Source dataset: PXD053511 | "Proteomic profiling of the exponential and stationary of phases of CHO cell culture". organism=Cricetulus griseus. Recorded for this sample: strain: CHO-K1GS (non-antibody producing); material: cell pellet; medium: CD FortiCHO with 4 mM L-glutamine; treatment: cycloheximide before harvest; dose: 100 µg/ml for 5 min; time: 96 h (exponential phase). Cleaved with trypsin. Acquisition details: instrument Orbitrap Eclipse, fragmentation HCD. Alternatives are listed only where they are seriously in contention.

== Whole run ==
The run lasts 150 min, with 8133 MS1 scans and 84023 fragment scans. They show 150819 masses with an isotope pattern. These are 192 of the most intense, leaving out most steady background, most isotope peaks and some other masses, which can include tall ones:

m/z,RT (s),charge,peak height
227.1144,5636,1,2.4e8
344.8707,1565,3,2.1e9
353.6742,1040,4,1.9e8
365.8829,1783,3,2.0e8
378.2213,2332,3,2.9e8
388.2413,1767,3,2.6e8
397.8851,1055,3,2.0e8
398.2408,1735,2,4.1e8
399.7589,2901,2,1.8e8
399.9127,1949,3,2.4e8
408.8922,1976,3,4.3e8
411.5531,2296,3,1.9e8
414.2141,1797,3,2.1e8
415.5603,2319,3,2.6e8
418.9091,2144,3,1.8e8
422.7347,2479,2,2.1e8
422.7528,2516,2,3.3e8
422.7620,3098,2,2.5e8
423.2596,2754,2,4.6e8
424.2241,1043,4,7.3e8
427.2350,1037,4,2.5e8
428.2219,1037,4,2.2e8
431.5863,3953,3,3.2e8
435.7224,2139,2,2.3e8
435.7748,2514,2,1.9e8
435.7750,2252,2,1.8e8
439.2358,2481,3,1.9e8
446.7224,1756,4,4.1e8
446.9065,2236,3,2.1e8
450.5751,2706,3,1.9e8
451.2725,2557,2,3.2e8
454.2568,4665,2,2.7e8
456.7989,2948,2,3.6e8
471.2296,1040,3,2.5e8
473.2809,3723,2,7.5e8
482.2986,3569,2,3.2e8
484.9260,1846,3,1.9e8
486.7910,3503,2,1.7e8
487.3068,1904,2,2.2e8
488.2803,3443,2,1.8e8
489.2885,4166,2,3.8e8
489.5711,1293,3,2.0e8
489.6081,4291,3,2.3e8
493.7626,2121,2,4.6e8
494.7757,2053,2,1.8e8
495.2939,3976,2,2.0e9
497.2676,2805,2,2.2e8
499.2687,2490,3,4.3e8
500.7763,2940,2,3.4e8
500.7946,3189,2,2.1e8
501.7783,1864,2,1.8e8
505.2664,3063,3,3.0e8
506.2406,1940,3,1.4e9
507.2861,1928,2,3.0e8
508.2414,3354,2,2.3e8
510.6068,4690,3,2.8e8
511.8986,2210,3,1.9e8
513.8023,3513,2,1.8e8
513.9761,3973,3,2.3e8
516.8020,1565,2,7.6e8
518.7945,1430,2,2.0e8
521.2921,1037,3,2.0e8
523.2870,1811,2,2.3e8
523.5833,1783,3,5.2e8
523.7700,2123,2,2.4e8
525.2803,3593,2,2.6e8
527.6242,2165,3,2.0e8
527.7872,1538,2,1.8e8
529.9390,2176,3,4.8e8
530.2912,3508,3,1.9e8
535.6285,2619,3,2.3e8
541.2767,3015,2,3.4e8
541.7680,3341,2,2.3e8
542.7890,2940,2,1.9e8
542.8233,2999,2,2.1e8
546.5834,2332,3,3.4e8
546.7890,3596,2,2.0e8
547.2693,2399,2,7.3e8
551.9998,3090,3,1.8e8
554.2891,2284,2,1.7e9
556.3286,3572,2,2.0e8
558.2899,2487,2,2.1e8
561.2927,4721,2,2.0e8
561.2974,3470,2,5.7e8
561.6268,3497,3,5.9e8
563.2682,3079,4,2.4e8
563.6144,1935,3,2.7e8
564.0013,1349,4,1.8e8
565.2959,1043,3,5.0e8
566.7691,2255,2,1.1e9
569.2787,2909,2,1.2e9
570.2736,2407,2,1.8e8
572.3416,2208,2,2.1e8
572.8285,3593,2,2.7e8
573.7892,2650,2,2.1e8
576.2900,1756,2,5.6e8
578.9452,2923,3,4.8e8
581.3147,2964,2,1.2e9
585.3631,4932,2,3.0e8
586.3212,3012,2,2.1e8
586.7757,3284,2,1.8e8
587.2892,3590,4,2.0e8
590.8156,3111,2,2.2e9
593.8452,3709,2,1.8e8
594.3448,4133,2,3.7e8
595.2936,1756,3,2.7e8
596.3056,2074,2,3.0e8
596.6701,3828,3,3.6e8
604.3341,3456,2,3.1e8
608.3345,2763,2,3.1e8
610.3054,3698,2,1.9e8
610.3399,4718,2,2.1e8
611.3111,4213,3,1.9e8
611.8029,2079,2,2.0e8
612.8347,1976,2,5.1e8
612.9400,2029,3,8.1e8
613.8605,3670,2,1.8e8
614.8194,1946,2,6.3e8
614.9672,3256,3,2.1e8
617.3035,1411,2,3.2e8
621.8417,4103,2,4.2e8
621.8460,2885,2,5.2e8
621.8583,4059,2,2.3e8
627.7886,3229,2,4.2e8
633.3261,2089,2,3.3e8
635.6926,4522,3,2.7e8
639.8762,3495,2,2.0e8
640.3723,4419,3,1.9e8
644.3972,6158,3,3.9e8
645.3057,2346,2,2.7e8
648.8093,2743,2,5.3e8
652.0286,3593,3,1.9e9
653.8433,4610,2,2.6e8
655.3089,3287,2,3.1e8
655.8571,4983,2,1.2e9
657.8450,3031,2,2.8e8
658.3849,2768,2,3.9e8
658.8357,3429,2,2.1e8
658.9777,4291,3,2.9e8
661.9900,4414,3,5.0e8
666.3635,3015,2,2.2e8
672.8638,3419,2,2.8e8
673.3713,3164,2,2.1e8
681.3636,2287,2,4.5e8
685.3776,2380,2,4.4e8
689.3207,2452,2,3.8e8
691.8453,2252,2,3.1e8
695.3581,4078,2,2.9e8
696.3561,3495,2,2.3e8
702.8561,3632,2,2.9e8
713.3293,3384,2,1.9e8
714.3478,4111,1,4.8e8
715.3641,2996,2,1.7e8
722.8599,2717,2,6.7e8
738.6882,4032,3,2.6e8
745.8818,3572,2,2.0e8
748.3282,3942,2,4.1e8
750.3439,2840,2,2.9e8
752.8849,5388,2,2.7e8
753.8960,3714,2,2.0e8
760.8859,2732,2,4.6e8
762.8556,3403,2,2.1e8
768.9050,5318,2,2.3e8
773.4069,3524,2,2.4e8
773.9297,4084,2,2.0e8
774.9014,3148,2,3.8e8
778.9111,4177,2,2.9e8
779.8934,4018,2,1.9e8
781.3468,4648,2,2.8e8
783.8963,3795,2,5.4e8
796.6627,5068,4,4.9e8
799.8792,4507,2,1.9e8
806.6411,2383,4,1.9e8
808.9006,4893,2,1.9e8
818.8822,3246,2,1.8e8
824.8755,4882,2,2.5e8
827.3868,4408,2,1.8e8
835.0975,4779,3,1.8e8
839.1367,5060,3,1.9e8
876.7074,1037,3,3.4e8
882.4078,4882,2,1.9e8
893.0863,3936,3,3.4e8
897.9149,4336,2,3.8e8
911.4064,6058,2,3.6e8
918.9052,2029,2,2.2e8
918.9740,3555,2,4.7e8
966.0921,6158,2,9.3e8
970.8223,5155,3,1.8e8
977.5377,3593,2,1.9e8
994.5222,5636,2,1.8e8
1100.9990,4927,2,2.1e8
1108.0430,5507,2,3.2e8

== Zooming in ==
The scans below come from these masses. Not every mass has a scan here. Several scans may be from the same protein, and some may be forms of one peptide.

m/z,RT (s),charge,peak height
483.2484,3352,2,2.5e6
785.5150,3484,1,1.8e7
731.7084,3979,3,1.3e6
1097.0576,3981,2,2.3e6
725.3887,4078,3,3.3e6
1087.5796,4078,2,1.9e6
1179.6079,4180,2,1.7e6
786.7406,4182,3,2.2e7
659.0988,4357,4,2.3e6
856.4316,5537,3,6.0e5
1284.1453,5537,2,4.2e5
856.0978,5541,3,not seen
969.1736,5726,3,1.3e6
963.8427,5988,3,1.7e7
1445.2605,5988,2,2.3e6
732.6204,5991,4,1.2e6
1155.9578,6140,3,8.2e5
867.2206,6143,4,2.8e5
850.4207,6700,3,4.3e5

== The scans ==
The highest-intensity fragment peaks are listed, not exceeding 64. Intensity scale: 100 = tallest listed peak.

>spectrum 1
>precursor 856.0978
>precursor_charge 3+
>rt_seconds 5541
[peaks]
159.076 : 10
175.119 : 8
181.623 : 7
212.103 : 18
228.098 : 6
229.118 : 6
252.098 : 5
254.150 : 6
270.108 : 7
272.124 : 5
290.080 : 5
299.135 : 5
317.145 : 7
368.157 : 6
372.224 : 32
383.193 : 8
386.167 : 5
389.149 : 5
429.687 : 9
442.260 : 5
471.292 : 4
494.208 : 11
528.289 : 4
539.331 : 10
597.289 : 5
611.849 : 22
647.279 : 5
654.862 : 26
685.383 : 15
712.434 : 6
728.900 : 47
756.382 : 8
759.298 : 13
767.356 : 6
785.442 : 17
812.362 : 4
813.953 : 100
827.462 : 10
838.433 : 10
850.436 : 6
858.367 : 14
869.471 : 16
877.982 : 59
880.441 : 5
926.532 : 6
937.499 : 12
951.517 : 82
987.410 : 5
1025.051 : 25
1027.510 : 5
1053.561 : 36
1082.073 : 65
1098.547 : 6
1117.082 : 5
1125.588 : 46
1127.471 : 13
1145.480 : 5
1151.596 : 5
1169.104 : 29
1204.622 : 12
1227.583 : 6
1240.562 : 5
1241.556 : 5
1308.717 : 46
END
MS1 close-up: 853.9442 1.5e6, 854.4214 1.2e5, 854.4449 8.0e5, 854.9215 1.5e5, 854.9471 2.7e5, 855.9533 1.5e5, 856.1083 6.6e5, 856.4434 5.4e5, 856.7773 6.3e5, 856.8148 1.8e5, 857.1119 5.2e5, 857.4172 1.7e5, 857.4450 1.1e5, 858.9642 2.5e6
Ion assignments:
y4+ 372.22
y5+ 471.29
y7+ 712.43
y8+ 827.46
y9+ 926.53
y10++ 528.29
y13+ 1308.72
y13++ 654.86
b2+ 290.08
b3+ 389.15
b7+ 759.30
b8+ 858.37
b9+ 987.41
b11+ 1145.48
b11-H2O+ 1127.47
b12-H2O+ 1240.56
internal-PGV 254.15
internal-GPEV 383.19
internal-PGVEVD 597.29
b12-H2O+ M+1 1241.56
Best match: C[Carbamidomethyl]EVSGPEVEASLPGVEVDIQVPGAK
Confidence in the match: almost certain

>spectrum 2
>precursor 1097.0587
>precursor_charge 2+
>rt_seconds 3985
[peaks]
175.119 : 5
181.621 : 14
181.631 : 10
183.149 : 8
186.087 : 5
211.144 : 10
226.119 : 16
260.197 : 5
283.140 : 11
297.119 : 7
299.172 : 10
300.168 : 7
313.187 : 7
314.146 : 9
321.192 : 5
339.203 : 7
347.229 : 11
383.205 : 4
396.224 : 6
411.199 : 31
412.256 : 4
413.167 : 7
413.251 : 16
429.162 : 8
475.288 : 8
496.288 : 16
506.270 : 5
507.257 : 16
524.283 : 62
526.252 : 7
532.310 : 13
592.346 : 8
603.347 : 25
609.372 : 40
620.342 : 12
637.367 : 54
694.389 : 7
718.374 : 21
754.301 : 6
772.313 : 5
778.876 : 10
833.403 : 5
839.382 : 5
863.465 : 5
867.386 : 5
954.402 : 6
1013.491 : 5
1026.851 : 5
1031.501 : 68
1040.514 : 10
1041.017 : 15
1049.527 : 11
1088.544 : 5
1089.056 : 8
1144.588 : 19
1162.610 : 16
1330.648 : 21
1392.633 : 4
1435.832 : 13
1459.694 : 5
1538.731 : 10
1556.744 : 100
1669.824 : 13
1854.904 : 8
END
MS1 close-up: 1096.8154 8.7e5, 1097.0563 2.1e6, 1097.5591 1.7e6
Ion assignments:
y2+ 260.20
y3+ 347.23
y5+ 475.29
y6+ 532.31
y7+ 603.35
y8+ 718.37
y9+ 833.40
y11+ 1031.50
y12+ 1144.59
y14+ 1330.65
y15+ 1459.69
y16+ 1556.74
y16++ 778.88
y17+ 1669.82
y19+ 1854.90
y21++ 1040.51
b2+ 211.14
b3+ 339.20
b4+ 396.22
b5+ 524.28
b6+ 637.37
b8+ 863.47
b10+ 1049.53
b11+ 1162.61
y11-H2O+ 1013.49
y16-H2O+ 1538.73
b3-H2O+ 321.19
b5-H2O+ 506.27
b5-NH3+ 507.26
b6-NH3+ 620.34
a2+ 183.15
a5+ 496.29
a6+ 609.37
prec-NH3++ 1088.54
internal-QG 186.09
internal-PQ 226.12
internal-PQG 283.14
internal-GQL 299.17
internal-QGQ 314.15
internal-PQGQ 411.20
internal-PEGE 413.17
internal-PTDD 429.16
internal-PEGEL 526.25
y21++ M+1 1041.02
Best match: LPQGQLPEGELPTDDAGGASIK
Confidence in the match: almost certain

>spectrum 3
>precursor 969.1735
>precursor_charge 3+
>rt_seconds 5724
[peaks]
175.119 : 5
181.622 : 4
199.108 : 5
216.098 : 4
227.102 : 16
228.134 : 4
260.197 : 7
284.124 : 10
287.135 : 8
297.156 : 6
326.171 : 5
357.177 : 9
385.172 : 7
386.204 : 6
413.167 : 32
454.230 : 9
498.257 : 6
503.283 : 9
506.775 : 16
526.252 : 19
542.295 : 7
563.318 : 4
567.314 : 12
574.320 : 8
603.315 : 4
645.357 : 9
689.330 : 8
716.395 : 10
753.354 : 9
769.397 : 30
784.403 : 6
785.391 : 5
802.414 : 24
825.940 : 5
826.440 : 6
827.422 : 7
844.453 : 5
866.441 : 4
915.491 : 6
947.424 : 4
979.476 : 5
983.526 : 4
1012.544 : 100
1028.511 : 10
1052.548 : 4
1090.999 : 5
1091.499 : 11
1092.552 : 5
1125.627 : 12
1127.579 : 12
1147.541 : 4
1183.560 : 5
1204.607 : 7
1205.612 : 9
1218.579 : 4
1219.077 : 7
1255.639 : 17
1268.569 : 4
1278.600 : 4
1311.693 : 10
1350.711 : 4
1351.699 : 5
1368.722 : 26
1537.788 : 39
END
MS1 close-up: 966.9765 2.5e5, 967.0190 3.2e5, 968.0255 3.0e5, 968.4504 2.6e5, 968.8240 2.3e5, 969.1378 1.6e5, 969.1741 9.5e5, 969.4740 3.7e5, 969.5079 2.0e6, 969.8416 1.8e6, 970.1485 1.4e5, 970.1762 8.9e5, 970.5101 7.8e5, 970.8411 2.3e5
Ion assignments:
y2+ 260.20
y5+ 503.28
y6+ 574.32
y7+ 645.36
y8+ 716.40
y9+ 844.45
y10+ 915.49
y11+ 1012.54
y11++ 506.78
y12+ 1125.63
y12++ 563.32
y14+ 1311.69
y16+ 1537.79
y16++ 769.40
y17++ 825.94
y21++ 1052.55
b3+ 287.14
b4+ 386.20
b6+ 542.30
b7+ 689.33
b8+ 802.41
b10+ 1028.51
b11+ 1127.58
b12+ 1255.64
b13+ 1368.72
y9-H2O+ 826.44
y9-NH3+ 827.42
y11-NH3++ 498.26
b8-H2O+ 784.40
b8-NH3+ 785.39
b13-H2O+ 1350.71
b13-NH3+ 1351.70
internal-PE-CO 199.11
internal-PE 227.10
internal-QV 228.13
internal-PEG 284.12
internal-PAQ 297.16
internal-PEV 326.17
internal-EVQ 357.18
internal-PEGE 413.17
internal-PEVQ 454.23
internal-PEGEL 526.25
internal-PEVQL 567.31
Best match: TGQVGVM[Oxidation]LPEVQLPEGELPAQAAAGADLK
Confidence in the match: almost certain

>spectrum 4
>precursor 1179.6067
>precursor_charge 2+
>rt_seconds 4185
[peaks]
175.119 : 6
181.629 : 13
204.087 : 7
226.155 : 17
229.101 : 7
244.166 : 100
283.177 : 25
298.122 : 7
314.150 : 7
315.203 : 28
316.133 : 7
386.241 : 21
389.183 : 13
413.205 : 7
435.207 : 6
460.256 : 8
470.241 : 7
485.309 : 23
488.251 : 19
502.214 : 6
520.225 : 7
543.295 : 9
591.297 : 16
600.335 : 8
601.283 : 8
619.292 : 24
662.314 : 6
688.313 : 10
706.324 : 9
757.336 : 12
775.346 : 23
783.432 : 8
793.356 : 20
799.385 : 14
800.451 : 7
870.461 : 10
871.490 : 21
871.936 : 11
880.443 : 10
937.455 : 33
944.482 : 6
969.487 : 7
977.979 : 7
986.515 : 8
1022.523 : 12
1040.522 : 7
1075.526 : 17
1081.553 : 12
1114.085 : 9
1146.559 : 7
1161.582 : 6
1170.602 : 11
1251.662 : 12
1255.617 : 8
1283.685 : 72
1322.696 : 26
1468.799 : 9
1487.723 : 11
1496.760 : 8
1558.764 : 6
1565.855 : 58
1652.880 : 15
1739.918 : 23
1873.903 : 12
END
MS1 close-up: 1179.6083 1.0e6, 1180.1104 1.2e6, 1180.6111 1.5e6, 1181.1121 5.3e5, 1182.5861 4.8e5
Ion assignments:
y2+ 244.17
y3+ 315.20
y4+ 386.24
y5+ 485.31
y6+ 600.34
y8+ 800.45
y9+ 871.49
y10+ 986.52
y13+ 1283.69
y15+ 1468.80
y16+ 1565.86
y16++ 783.43
y17+ 1652.88
y18+ 1739.92
y18++ 870.46
y23++ 1114.09
b2+ 229.10
b3+ 316.13
b5+ 520.23
b6+ 619.29
b7+ 706.32
b8+ 793.36
b11+ 1075.53
b15+ 1487.72
b16+ 1558.76
b19+ 1873.90
b19++ 937.46
y2-H2O+ 226.16
y10-NH3+ 969.49
b3-H2O+ 298.12
b5-H2O+ 502.21
b6-H2O+ 601.28
b7-H2O+ 688.31
b8-H2O+ 775.35
b13-H2O+ 1255.62
b20-H2O++ 977.98
a6+ 591.30
prec-H2O++ 1170.60
internal-PGK 283.18
internal-PSFG 389.18
internal-PTVD 413.21
internal-PSFGV 488.25
Best match: MPSFGVSSPGKPTVDASLDVAAPK
Confidence in the match: almost certain

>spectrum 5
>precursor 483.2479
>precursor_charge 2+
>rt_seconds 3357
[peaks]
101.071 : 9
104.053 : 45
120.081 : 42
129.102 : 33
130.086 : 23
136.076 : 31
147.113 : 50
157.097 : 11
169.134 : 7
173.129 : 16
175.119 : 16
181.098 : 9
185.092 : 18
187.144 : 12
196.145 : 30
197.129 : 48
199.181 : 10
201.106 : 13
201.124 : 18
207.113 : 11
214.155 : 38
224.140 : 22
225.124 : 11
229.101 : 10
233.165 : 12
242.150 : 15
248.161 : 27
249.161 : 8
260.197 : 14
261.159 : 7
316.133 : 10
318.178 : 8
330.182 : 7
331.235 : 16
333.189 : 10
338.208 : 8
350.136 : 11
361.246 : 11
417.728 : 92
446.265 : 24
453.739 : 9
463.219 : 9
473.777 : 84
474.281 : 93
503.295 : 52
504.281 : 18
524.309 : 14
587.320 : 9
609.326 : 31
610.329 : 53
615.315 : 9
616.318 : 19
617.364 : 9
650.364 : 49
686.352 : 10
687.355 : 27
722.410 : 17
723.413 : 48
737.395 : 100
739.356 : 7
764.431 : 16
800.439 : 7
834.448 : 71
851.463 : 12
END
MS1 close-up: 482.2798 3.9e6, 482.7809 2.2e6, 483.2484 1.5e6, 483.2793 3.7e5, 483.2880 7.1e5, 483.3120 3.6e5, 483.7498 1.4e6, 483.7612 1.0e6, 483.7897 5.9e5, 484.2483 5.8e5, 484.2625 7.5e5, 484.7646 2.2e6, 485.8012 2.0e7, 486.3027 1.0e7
Ion assignments:
y1+ 175.12
y3+ 333.19
y5+ 503.30
y6+ 650.36
y7+ 737.40
y8+ 834.45
y8++ 417.73
b2+ 229.10
b3+ 316.13
a2+ 201.11
Imm-M 104.05
Imm-F 120.08
Best match: MPSFGLSAR
Confidence in the match: almost certain

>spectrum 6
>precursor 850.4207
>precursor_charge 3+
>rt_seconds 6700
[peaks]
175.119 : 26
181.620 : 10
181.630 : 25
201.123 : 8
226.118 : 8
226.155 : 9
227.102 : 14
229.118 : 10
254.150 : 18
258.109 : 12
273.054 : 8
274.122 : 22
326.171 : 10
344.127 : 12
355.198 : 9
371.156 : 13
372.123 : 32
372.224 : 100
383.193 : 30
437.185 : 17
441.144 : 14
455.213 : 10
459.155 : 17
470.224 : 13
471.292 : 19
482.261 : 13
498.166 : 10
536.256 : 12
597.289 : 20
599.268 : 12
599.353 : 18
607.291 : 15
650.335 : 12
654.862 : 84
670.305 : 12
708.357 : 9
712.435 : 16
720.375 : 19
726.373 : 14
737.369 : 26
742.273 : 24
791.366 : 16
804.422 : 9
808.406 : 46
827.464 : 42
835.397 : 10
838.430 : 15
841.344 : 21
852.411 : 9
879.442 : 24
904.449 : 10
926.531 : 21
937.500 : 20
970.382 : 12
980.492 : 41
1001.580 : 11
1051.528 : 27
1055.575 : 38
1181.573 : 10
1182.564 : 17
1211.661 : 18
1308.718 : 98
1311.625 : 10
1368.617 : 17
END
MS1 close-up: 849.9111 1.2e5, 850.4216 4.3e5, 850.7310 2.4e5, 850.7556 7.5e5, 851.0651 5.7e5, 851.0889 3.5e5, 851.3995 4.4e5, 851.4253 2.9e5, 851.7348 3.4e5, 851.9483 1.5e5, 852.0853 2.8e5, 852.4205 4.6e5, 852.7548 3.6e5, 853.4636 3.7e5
Against scan 1, this peptide measures about 17.03 Da lighter. The peaks in common include that scan's y4+, y5+, y7+, y8+, y9+, y13+ and y13++. Shifted by that mass: scan 1's b2+ to 273.05, b3+ to 372.12, b7+ to 742.27, b8+ to 841.34, b9+ to 970.38.
Ion assignments:
y4+ 372.22
y5+ 471.29
y6+ 599.35
y7+ 712.44
y8+ 827.46
y9+ 926.53
y10+ 1055.58
y12+ 1211.66
y13+ 1308.72
y13++ 654.86
b2+ 273.05
b3+ 372.12
b4+ 459.16
b7+ 742.27
b8+ 841.34
b9+ 970.38
y2-NH3+ 201.12
y4-NH3+ 355.20
b4-H2O+ 441.14
b5-H2O+ 498.17
a3+ 344.13
internal-PGA 226.12
internal-PE 227.10
internal-EV 229.12
internal-PGV 254.15
internal-PEV 326.17
internal-SGPE 371.16
internal-GPEV 383.19
internal-PEVE 455.21
internal-PGVEV 482.26
internal-PGVEVD 597.29
Best match: C[Pyro-carbamidomethyl]EVSGPEVEASLPGVEVDIQVPGAK
Confidence in the match: more likely than not

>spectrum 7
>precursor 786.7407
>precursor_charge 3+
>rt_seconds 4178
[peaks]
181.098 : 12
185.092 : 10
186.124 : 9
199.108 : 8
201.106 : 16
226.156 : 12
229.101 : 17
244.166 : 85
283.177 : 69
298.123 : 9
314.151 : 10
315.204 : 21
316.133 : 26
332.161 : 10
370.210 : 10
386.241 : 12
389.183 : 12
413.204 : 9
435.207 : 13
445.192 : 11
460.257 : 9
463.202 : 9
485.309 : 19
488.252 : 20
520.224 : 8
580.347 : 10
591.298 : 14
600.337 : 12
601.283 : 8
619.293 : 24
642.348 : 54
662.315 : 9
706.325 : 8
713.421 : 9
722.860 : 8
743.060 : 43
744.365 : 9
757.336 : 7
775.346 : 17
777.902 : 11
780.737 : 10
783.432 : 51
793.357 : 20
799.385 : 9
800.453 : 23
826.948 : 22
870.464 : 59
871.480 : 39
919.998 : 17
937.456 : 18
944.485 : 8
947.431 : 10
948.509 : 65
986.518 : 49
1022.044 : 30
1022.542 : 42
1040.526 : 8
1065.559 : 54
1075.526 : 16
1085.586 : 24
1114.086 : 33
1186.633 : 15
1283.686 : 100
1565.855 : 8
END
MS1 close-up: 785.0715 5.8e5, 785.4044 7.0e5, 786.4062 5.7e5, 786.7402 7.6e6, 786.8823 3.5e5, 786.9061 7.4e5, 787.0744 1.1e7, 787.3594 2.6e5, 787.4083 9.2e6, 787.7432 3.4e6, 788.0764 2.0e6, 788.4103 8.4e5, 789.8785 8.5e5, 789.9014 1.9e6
Same neutral mass as scan 4, in a different charge state and at about the same time. The peaks in common include that scan's y6+, y8+, y10+, y13+, y16+, y16++, y18++ and y23++.
Ion assignments:
y2+ 244.17
y3+ 315.20
y4+ 386.24
y5+ 485.31
y6+ 600.34
y7+ 713.42
y8+ 800.45
y10+ 986.52
y11+ 1085.59
y12+ 1186.63
y13+ 1283.69
y13++ 642.35
y16+ 1565.86
y16++ 783.43
y17++ 826.95
y18++ 870.46
y19++ 920.00
y20++ 948.51
y21++ 1022.04
y22++ 1065.56
y23++ 1114.09
y23+++ 743.06
b2+ 229.10
b3+ 316.13
b4+ 463.20
b5+ 520.22
b6+ 619.29
b7+ 706.33
b8+ 793.36
b10+ 947.43
b11+ 1075.53
b15++ 744.37
b19++ 937.46
y2-H2O+ 226.16
b3-H2O+ 298.12
b4-H2O+ 445.19
b6-H2O+ 601.28
b8-H2O+ 775.35
a2+ 201.11
a4+ 435.21
a6+ 591.30
prec-H2O+++ 780.74
internal-PT-H2O 181.10
internal-PS 185.09
internal-GK 186.12
internal-PT 199.11
internal-PGK 283.18
internal-PSF-H2O 314.15
internal-PSF 332.16
internal-SPGK 370.21
internal-PSFG 389.18
internal-PTVD 413.20
internal-PSFGV 488.25
internal-PGKPTV 580.35
y21++ M+1 1022.54
Best match: MPSFGVSSPGKPTVDASLDVAAPK
Confidence in the match: almost certain

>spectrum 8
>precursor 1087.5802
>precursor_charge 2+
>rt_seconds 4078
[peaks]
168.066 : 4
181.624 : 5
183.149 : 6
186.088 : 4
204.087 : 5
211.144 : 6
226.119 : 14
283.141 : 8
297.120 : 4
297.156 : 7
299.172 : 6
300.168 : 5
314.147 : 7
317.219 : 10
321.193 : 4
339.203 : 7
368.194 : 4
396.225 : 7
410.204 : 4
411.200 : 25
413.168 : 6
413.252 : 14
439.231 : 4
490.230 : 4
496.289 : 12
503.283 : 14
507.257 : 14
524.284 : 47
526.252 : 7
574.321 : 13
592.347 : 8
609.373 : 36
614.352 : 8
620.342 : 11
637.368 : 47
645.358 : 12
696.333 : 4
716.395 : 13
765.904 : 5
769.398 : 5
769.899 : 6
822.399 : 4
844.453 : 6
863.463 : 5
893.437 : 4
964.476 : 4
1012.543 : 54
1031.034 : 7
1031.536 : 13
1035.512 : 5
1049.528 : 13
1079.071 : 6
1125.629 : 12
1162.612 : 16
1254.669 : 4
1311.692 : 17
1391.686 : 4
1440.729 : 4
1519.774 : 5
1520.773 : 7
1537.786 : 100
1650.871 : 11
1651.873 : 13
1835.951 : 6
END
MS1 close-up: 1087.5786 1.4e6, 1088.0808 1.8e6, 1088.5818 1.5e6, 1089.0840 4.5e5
Ion assignments:
y5+ 503.28
y6+ 574.32
y7+ 645.36
y8+ 716.40
y9+ 844.45
y11+ 1012.54
y12+ 1125.63
y13+ 1254.67
y14+ 1311.69
y15+ 1440.73
y16+ 1537.79
y16++ 769.40
y17+ 1650.87
y19+ 1835.95
y21++ 1031.03
b2+ 211.14
b3+ 339.20
b4+ 396.23
b5+ 524.28
b6+ 637.37
b8+ 863.46
b10+ 1049.53
b11+ 1162.61
y16-H2O+ 1519.77
y16-NH3+ 1520.77
b3-H2O+ 321.19
b5-NH3+ 507.26
b6-NH3+ 620.34
a2+ 183.15
a5+ 496.29
a6+ 609.37
prec-NH3++ 1079.07
internal-QG 186.09
internal-PQ 226.12
internal-PQG 283.14
internal-PAQ 297.16
internal-GQL 299.17
internal-QGQ 314.15
internal-PAQA 368.19
internal-PQGQ 411.20
internal-PEGE 413.17
internal-PAQAA 439.23
internal-PEGEL 526.25
y16++ M+1 769.90
y21++ M+1 1031.54
y17+ M+1 1651.87
Best match: LPQGQLPEGELPAQAAAGADLK
Confidence in the match: almost certain

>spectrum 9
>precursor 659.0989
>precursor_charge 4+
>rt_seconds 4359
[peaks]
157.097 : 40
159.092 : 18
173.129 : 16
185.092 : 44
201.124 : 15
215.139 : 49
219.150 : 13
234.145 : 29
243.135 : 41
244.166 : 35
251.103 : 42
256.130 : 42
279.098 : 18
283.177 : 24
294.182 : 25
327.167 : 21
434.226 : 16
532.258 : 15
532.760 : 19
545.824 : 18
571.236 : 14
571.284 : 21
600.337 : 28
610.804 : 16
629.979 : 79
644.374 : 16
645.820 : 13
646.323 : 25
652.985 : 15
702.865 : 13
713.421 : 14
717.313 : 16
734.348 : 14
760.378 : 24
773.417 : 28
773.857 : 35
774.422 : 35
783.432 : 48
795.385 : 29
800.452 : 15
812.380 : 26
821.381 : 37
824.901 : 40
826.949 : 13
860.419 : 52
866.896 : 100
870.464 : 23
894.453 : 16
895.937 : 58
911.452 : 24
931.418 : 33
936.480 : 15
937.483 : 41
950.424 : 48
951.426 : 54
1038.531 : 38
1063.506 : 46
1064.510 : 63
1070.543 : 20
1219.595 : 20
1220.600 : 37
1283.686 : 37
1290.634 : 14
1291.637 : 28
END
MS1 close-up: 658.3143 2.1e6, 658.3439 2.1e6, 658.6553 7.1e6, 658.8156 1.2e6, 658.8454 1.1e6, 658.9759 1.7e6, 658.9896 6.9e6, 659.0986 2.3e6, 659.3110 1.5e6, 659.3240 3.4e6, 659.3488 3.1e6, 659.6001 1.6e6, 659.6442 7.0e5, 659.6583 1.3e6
Against scan 7, this peptide measures about 275.17 Da heavier. Recurring here: scan 7's y2+, y6+, y7+, y8+, y13+, y16++, y17++ and y18++. Moved by the same mass: that scan's b5+ to 795.39 (b7+ here), b6+ to 894.45 (b8+ here).
Ion assignments:
y2+ 244.17
y6+ 600.34
y7+ 713.42
y8+ 800.45
y13+ 1283.69
y16++ 783.43
y17++ 826.95
y18++ 870.46
b7+ 795.39
b8+ 894.45
y16-H2O++ 774.42
Best match: FKMPSFGVSSPGKPTVDASLDVAAPK
Confidence in the match: highly likely
Probably mixed in: SPAAEDIAGVLESYHAESK, charge 3, m/z 658.66; its peaks: b2+ 185.09, y2+ 234.15, b3+ 256.13, b4+ 327.17, y4+ 434.23, b6+ 571.24, y5+ 571.28, y6+ 734.35, b9+ 812.38, y7+ 821.38, b10+ 911.45, y8+ 950.42, y9+ 1063.51, y11+ 1219.60, y12+ 1290.63

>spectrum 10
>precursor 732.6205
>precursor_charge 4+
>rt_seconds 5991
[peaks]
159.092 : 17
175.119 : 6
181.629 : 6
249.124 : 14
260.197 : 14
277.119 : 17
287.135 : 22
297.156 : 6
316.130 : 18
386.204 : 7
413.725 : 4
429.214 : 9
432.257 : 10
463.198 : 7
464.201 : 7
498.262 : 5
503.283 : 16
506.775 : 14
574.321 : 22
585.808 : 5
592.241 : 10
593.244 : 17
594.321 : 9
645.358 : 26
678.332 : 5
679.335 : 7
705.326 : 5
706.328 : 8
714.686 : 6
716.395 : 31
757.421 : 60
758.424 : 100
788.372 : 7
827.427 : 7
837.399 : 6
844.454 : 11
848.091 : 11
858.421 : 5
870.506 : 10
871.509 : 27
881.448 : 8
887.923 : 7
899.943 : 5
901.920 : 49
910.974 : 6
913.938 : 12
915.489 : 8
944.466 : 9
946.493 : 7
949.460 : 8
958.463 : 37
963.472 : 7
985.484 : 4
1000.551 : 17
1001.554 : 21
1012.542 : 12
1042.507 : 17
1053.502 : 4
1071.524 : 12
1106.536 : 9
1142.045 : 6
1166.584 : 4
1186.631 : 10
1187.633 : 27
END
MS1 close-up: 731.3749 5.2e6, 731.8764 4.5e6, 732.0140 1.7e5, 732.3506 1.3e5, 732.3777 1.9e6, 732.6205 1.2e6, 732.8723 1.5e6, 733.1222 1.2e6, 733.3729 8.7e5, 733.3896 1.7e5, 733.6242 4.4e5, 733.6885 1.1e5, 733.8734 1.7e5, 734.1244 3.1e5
Ion assignments:
y2+ 260.20
y5+ 503.28
y6+ 574.32
y7+ 645.36
y8+ 716.40
y9+ 844.45
y10+ 915.49
y11+ 1012.54
y11++ 506.78
y16++ 788.37
y21++ 1071.52
b3+ 287.14
b4+ 386.20
y9-NH3+ 827.43
y9-H2O++ 413.73
y11-NH3++ 498.26
y18-H2O++ 899.94
internal-PAQ 297.16
Best match: TGQVGVMLPEVQLPEGELPAQAAAGADLK with a calcium ion in place of two protons (+37.947 Da) (unlocalised)
Confidence in the match: about even

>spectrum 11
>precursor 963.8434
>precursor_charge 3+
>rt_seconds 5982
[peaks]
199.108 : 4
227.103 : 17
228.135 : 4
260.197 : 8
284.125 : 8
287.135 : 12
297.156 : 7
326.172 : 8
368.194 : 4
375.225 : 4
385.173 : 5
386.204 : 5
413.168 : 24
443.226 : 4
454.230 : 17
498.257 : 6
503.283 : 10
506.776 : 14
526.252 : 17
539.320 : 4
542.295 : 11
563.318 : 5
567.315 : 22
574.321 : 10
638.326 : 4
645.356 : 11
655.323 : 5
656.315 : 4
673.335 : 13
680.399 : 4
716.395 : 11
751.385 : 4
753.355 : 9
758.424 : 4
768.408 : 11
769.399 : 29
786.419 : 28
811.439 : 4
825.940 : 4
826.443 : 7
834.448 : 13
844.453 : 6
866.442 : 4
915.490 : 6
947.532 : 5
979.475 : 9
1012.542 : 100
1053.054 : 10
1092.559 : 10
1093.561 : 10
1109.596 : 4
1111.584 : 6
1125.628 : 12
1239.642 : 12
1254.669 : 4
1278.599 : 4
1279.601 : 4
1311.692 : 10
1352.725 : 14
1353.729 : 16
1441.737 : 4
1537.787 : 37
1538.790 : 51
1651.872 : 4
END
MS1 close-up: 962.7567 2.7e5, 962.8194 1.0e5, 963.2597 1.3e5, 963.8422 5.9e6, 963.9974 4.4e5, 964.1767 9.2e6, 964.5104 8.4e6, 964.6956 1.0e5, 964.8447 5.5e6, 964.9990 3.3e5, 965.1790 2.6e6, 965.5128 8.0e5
Compared with scan 3, this peptide measures about 15.99 Da lighter. Recurring here: scan 3's y11+, y11++, y12+, y12++, y14+, y16+, y16++ and y17++. Shifted by that mass: scan 3's b7+ to 673.34, b8+ to 786.42, b11+ to 1111.58, b12+ to 1239.64, b13+ to 1352.73.
Ion assignments:
y2+ 260.20
y3+ 375.23
y5+ 503.28
y6+ 574.32
y7+ 645.36
y8+ 716.40
y9+ 844.45
y10+ 915.49
y11+ 1012.54
y11++ 506.78
y12+ 1125.63
y12++ 563.32
y13+ 1254.67
y14+ 1311.69
y16+ 1537.79
y16++ 769.40
y17++ 825.94
b3+ 287.14
b4+ 386.20
b5+ 443.23
b6+ 542.30
b7+ 673.34
b8+ 786.42
b11+ 1111.58
b12+ 1239.64
b13+ 1352.73
y9-H2O+ 826.44
y11-NH3++ 498.26
b4-H2O+ 368.19
b7-H2O+ 655.32
b7-NH3+ 656.32
b8-H2O+ 768.41
b9-NH3+ 866.44
a8+ 758.42
internal-PE-CO 199.11
internal-PE 227.10
internal-QV 228.14
internal-PEG 284.13
internal-PAQ 297.16
internal-PEV 326.17
internal-PEGE 413.17
internal-PEVQ 454.23
internal-PEGEL 526.25
internal-PEVQL 567.32
b13+ M+1 1353.73
y16+ M+1 1538.79
Best match: TGQVGVMLPEVQLPEGELPAQAAAGADLK
Confidence in the match: almost certain

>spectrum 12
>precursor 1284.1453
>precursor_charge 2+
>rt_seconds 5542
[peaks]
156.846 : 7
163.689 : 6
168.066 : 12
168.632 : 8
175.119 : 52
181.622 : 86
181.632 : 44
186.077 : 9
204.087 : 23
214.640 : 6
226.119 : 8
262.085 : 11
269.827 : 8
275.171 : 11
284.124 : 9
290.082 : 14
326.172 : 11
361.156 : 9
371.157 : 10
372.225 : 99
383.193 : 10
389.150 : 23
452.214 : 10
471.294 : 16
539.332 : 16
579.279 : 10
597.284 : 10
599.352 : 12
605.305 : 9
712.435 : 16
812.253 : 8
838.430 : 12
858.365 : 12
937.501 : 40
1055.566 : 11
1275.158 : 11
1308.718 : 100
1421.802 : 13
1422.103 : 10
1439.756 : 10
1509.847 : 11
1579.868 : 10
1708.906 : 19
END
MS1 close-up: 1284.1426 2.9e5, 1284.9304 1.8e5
Ion assignments:
y3+ 275.17
y4+ 372.23
y5+ 471.29
y6+ 599.35
y7+ 712.44
y10+ 1055.57
y13+ 1308.72
y14+ 1421.80
y16+ 1579.87
y17+ 1708.91
b2+ 290.08
b3+ 389.15
b8+ 858.37
a2+ 262.09
a3+ 361.16
internal-PGA 226.12
internal-GPE 284.12
internal-PEV 326.17
internal-SGPE 371.16
internal-GPEV 383.19
Best match: C[Carbamidomethyl]EVSGPEVEASLPGVEVDIQVPGAK picked at isotope +1
Confidence in the match: almost certain

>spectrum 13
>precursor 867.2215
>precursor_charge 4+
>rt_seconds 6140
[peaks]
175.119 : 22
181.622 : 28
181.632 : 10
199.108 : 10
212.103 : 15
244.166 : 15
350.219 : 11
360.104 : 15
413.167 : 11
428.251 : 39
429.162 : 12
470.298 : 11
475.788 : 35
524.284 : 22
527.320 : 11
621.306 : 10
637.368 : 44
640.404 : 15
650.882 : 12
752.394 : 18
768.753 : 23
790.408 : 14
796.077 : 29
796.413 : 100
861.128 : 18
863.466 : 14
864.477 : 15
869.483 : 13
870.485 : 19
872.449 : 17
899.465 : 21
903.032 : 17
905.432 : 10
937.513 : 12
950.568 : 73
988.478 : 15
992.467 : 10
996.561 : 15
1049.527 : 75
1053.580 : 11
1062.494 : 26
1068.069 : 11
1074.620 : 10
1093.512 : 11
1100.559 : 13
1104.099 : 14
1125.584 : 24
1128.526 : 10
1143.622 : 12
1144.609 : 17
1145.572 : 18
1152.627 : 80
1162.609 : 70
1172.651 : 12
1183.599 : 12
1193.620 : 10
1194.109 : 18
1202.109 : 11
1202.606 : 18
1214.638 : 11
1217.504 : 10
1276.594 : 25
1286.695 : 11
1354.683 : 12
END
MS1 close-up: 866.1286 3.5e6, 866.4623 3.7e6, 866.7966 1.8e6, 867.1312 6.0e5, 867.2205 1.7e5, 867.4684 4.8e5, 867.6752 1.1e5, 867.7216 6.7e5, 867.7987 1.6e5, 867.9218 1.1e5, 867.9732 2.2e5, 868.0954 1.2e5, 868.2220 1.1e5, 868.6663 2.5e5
Relative to scan 2, the neutral mass is about 1272.75 Da heavier. Shared peaks include that scan's b5+, b6+, b8+, b10+ and b11+.
Ion assignments:
y2+ 244.17
y4+ 428.25
y5+ 527.32
y6+ 640.40
y9+ 950.57
y9++ 475.79
y18++ 903.03
y21++ 1053.58
y22++ 1104.10
y23++ 1152.63
y23+++ 768.75
b5+ 524.28
b6+ 637.37
b8+ 863.47
b10+ 1049.53
b11+ 1162.61
b23++ 1145.57
b24++ 1202.11
y23-H2O++ 1143.62
b11-H2O+ 1144.61
internal-PT 199.11
internal-PN 212.10
internal-PEGE 413.17
internal-PTDD 429.16
internal-IKDL 470.30
b24++ M+1 1202.61
Best match: LPQGQLPEGELPTDDAGGASIKDLLPNVLVPSPK
Confidence in the match: highly likely

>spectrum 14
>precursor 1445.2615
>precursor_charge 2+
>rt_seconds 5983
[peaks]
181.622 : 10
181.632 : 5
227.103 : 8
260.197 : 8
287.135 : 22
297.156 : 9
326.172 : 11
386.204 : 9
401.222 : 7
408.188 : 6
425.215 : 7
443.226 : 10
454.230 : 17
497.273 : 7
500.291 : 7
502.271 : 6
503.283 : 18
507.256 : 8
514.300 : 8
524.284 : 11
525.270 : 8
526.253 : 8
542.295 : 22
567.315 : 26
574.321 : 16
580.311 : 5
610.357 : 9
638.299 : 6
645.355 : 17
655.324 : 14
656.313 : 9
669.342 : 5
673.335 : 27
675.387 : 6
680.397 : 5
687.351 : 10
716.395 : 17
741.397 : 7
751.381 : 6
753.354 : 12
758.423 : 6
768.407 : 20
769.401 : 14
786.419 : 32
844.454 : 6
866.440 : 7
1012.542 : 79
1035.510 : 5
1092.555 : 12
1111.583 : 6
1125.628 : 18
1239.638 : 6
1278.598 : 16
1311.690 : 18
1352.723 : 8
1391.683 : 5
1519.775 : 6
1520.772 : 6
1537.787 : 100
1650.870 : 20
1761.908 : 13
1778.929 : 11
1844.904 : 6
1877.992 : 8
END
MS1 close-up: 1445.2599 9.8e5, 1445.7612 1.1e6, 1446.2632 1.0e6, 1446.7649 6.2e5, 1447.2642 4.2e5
The same neutral mass as scan 11, at another charge and at about the same time. Recurring here: scan 11's y7+, y8+, y9+, y11+, y12+, y14+, y16+ and y16++.
Ion assignments:
y2+ 260.20
y5+ 503.28
y6+ 574.32
y7+ 645.36
y8+ 716.40
y9+ 844.45
y11+ 1012.54
y12+ 1125.63
y14+ 1311.69
y16+ 1537.79
y16++ 769.40
y17+ 1650.87
y18+ 1778.93
b3+ 287.14
b4+ 386.20
b5+ 443.23
b6+ 542.30
b7+ 673.34
b8+ 786.42
b11+ 1111.58
b12+ 1239.64
b13+ 1352.72
y16-H2O+ 1519.78
y16-NH3+ 1520.77
y18-NH3+ 1761.91
b5-H2O+ 425.22
b6-H2O+ 524.28
b6-NH3+ 525.27
b7-H2O+ 655.32
b7-NH3+ 656.31
b8-H2O+ 768.41
b9-NH3+ 866.44
a6+ 514.30
a8+ 758.42
internal-PE 227.10
internal-PAQ 297.16
internal-PEV 326.17
internal-GVML 401.22
internal-PEVQ 454.23
internal-PEGEL 526.25
internal-PEVQL 567.32
Best match: TGQVGVMLPEVQLPEGELPAQAAAGADLK
Confidence in the match: almost certain

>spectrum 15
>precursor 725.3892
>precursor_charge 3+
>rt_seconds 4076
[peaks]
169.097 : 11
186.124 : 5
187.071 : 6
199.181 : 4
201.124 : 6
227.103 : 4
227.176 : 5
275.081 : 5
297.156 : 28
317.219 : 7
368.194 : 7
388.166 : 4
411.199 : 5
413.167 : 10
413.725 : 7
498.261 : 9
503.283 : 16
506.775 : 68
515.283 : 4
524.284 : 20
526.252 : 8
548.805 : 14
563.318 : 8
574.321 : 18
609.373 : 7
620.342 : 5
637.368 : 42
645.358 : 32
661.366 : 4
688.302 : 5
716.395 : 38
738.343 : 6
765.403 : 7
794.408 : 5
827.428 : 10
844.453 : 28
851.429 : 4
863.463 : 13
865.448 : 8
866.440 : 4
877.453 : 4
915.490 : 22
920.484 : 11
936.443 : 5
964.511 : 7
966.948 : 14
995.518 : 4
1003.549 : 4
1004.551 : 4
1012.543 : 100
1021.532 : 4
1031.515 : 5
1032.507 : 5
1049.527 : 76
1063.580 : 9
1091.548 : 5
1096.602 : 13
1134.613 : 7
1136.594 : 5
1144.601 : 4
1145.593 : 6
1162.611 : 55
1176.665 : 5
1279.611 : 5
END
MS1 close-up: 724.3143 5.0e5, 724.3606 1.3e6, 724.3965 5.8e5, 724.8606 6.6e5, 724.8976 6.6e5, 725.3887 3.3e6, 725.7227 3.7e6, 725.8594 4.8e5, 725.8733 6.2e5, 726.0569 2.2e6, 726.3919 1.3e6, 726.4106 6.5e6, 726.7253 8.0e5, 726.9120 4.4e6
Same neutral mass as scan 8, in a different charge state and at about the same time. The peaks in common include that scan's b10+, b11+, y5+, y6+, y7+, y8+, y9+ and y11+.
Ion assignments:
y5+ 503.28
y6+ 574.32
y7+ 645.36
y8+ 716.40
y9+ 844.45
y10+ 915.49
y11+ 1012.54
y11++ 506.78
y12++ 563.32
b5+ 524.28
b6+ 637.37
b8+ 863.46
b9+ 920.48
b10+ 1049.53
b11+ 1162.61
y9-NH3+ 827.43
y9-H2O++ 413.73
y11-NH3+ 995.52
y11-NH3++ 498.26
b6-NH3+ 620.34
b10-H2O+ 1031.52
b10-NH3+ 1032.51
b11-H2O+ 1144.60
b11-NH3+ 1145.59
a6+ 609.37
a10+ 1021.53
a11+ 1134.61
internal-PA 169.10
internal-EG 187.07
internal-PE 227.10
internal-PAQ 297.16
internal-PAQA 368.19
internal-PQGQ 411.20
internal-PEGE 413.17
internal-PEGEL 526.25
Best match: LPQGQLPEGELPAQAAAGADLK
Confidence in the match: almost certain

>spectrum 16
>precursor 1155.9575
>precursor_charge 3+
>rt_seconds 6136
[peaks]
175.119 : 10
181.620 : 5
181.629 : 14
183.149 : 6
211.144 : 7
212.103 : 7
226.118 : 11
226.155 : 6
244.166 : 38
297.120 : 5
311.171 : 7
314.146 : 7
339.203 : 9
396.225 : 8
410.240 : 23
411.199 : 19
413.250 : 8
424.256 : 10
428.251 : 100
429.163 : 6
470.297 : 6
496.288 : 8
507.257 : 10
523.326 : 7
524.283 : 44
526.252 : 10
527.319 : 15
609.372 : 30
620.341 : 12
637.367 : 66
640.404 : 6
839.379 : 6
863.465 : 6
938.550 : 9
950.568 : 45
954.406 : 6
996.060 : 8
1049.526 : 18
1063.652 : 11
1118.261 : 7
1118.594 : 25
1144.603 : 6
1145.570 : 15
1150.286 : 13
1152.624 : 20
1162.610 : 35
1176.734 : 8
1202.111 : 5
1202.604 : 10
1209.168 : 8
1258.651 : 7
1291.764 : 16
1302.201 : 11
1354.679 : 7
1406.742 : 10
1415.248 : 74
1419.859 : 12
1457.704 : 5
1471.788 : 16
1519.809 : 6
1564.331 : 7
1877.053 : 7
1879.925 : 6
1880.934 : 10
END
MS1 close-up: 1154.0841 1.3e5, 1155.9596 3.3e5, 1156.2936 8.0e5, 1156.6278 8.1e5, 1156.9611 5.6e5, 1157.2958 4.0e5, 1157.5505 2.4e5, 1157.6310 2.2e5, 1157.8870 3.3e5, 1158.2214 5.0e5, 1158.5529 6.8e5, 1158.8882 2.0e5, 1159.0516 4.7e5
Same neutral mass as scan 13, in a different charge state and at about the same time. Recurring here: that scan's b23++, b24++, y2+, y4+, y5+, y6+, y9+ and y23++.
Ion assignments:
y2+ 244.17
y4+ 428.25
y5+ 527.32
y6+ 640.40
y9+ 950.57
y10+ 1063.65
y11+ 1176.73
y12+ 1291.76
y13+ 1419.86
y19++ 938.55
y20++ 996.06
y23++ 1152.62
y24++ 1209.17
y26++ 1302.20
y28++ 1415.25
y29++ 1471.79
y31++ 1564.33
y33+++ 1118.26
b2+ 211.14
b3+ 339.20
b4+ 396.23
b5+ 524.28
b6+ 637.37
b8+ 863.47
b10+ 1049.53
b11+ 1162.61
b23++ 1145.57
b24++ 1202.11
b25++ 1258.65
b30++ 1519.81
y2-H2O+ 226.16
y4-H2O+ 410.24
y10-H2O++ 523.33
y28-NH3++ 1406.74
b5-NH3+ 507.26
b6-NH3+ 620.34
b11-H2O+ 1144.60
a2+ 183.15
a5+ 496.29
a6+ 609.37
prec-NH3+++ 1150.29
internal-PN 212.10
internal-PQ 226.12
internal-PNV 311.17
internal-QGQ 314.15
internal-PQGQ 411.20
internal-LPNV 424.26
internal-PTDD 429.16
internal-IKDL 470.30
internal-PEGEL 526.25
y33+++ M+1 1118.59
b24++ M+1 1202.60
Best match: LPQGQLPEGELPTDDAGGASIKDLLPNVLVPSPK
Confidence in the match: almost certain

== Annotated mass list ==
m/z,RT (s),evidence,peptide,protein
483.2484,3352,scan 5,MPSFGLSAR,Ahnak2
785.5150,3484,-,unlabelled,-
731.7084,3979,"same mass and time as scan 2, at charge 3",LPQGQLPEGELPTDDAGGASIK,Ahnak2
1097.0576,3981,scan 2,LPQGQLPEGELPTDDAGGASIK,Ahnak2
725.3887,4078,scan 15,LPQGQLPEGELPAQAAAGADLK,Ahnak2
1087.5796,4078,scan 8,LPQGQLPEGELPAQAAAGADLK,Ahnak2
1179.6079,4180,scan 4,MPSFGVSSPGKPTVDASLDVAAPK,Ahnak2
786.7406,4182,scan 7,MPSFGVSSPGKPTVDASLDVAAPK,Ahnak2
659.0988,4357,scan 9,FKMPSFGVSSPGKPTVDASLDVAAPK,Ahnak2
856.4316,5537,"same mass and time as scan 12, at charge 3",C[Carbamidomethyl]EVSGPEVEASLPGVEVDIQVPGAK picked at isotope +1,Ahnak2
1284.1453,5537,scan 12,C[Carbamidomethyl]EVSGPEVEASLPGVEVDIQVPGAK picked at isotope +1,Ahnak2
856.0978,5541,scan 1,C[Carbamidomethyl]EVSGPEVEASLPGVEVDIQVPGAK,Ahnak2
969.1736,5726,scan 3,TGQVGVM[Oxidation]LPEVQLPEGELPAQAAAGADLK,Ahnak2
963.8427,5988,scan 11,TGQVGVMLPEVQLPEGELPAQAAAGADLK,Ahnak2
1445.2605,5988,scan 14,TGQVGVMLPEVQLPEGELPAQAAAGADLK,Ahnak2
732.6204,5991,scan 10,"TGQVGVMLPEVQLPEGELPAQAAAGADLK, carrying a calcium ion in place of two protons (+37.947 Da) at an undetermined site (only a guess)","Ahnak2, if the peptide is right"
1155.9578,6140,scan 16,LPQGQLPEGELPTDDAGGASIKDLLPNVLVPSPK,Ahnak2
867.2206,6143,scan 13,LPQGQLPEGELPTDDAGGASIKDLLPNVLVPSPK,Ahnak2
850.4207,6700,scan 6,C[Pyro-carbamidomethyl]EVSGPEVEASLPGVEVDIQVPGAK (uncertain),"Ahnak2, if the peptide is right"

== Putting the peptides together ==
- Scans 1, 2, 3, 4, 5, 7, 8, 9, 11, 12, 13, 14, 15 and 16: 8 peptides of Protein AHNAK2 isoform X2 (Ahnak2, A0A9J7FZR3). These scans cover residues 1254-1278, 1699-1727, 2811-2836, 3718-3739, 5158-5166 and 5220-5253 of its 6223 residues. Scans 6 and 10 may belong here too.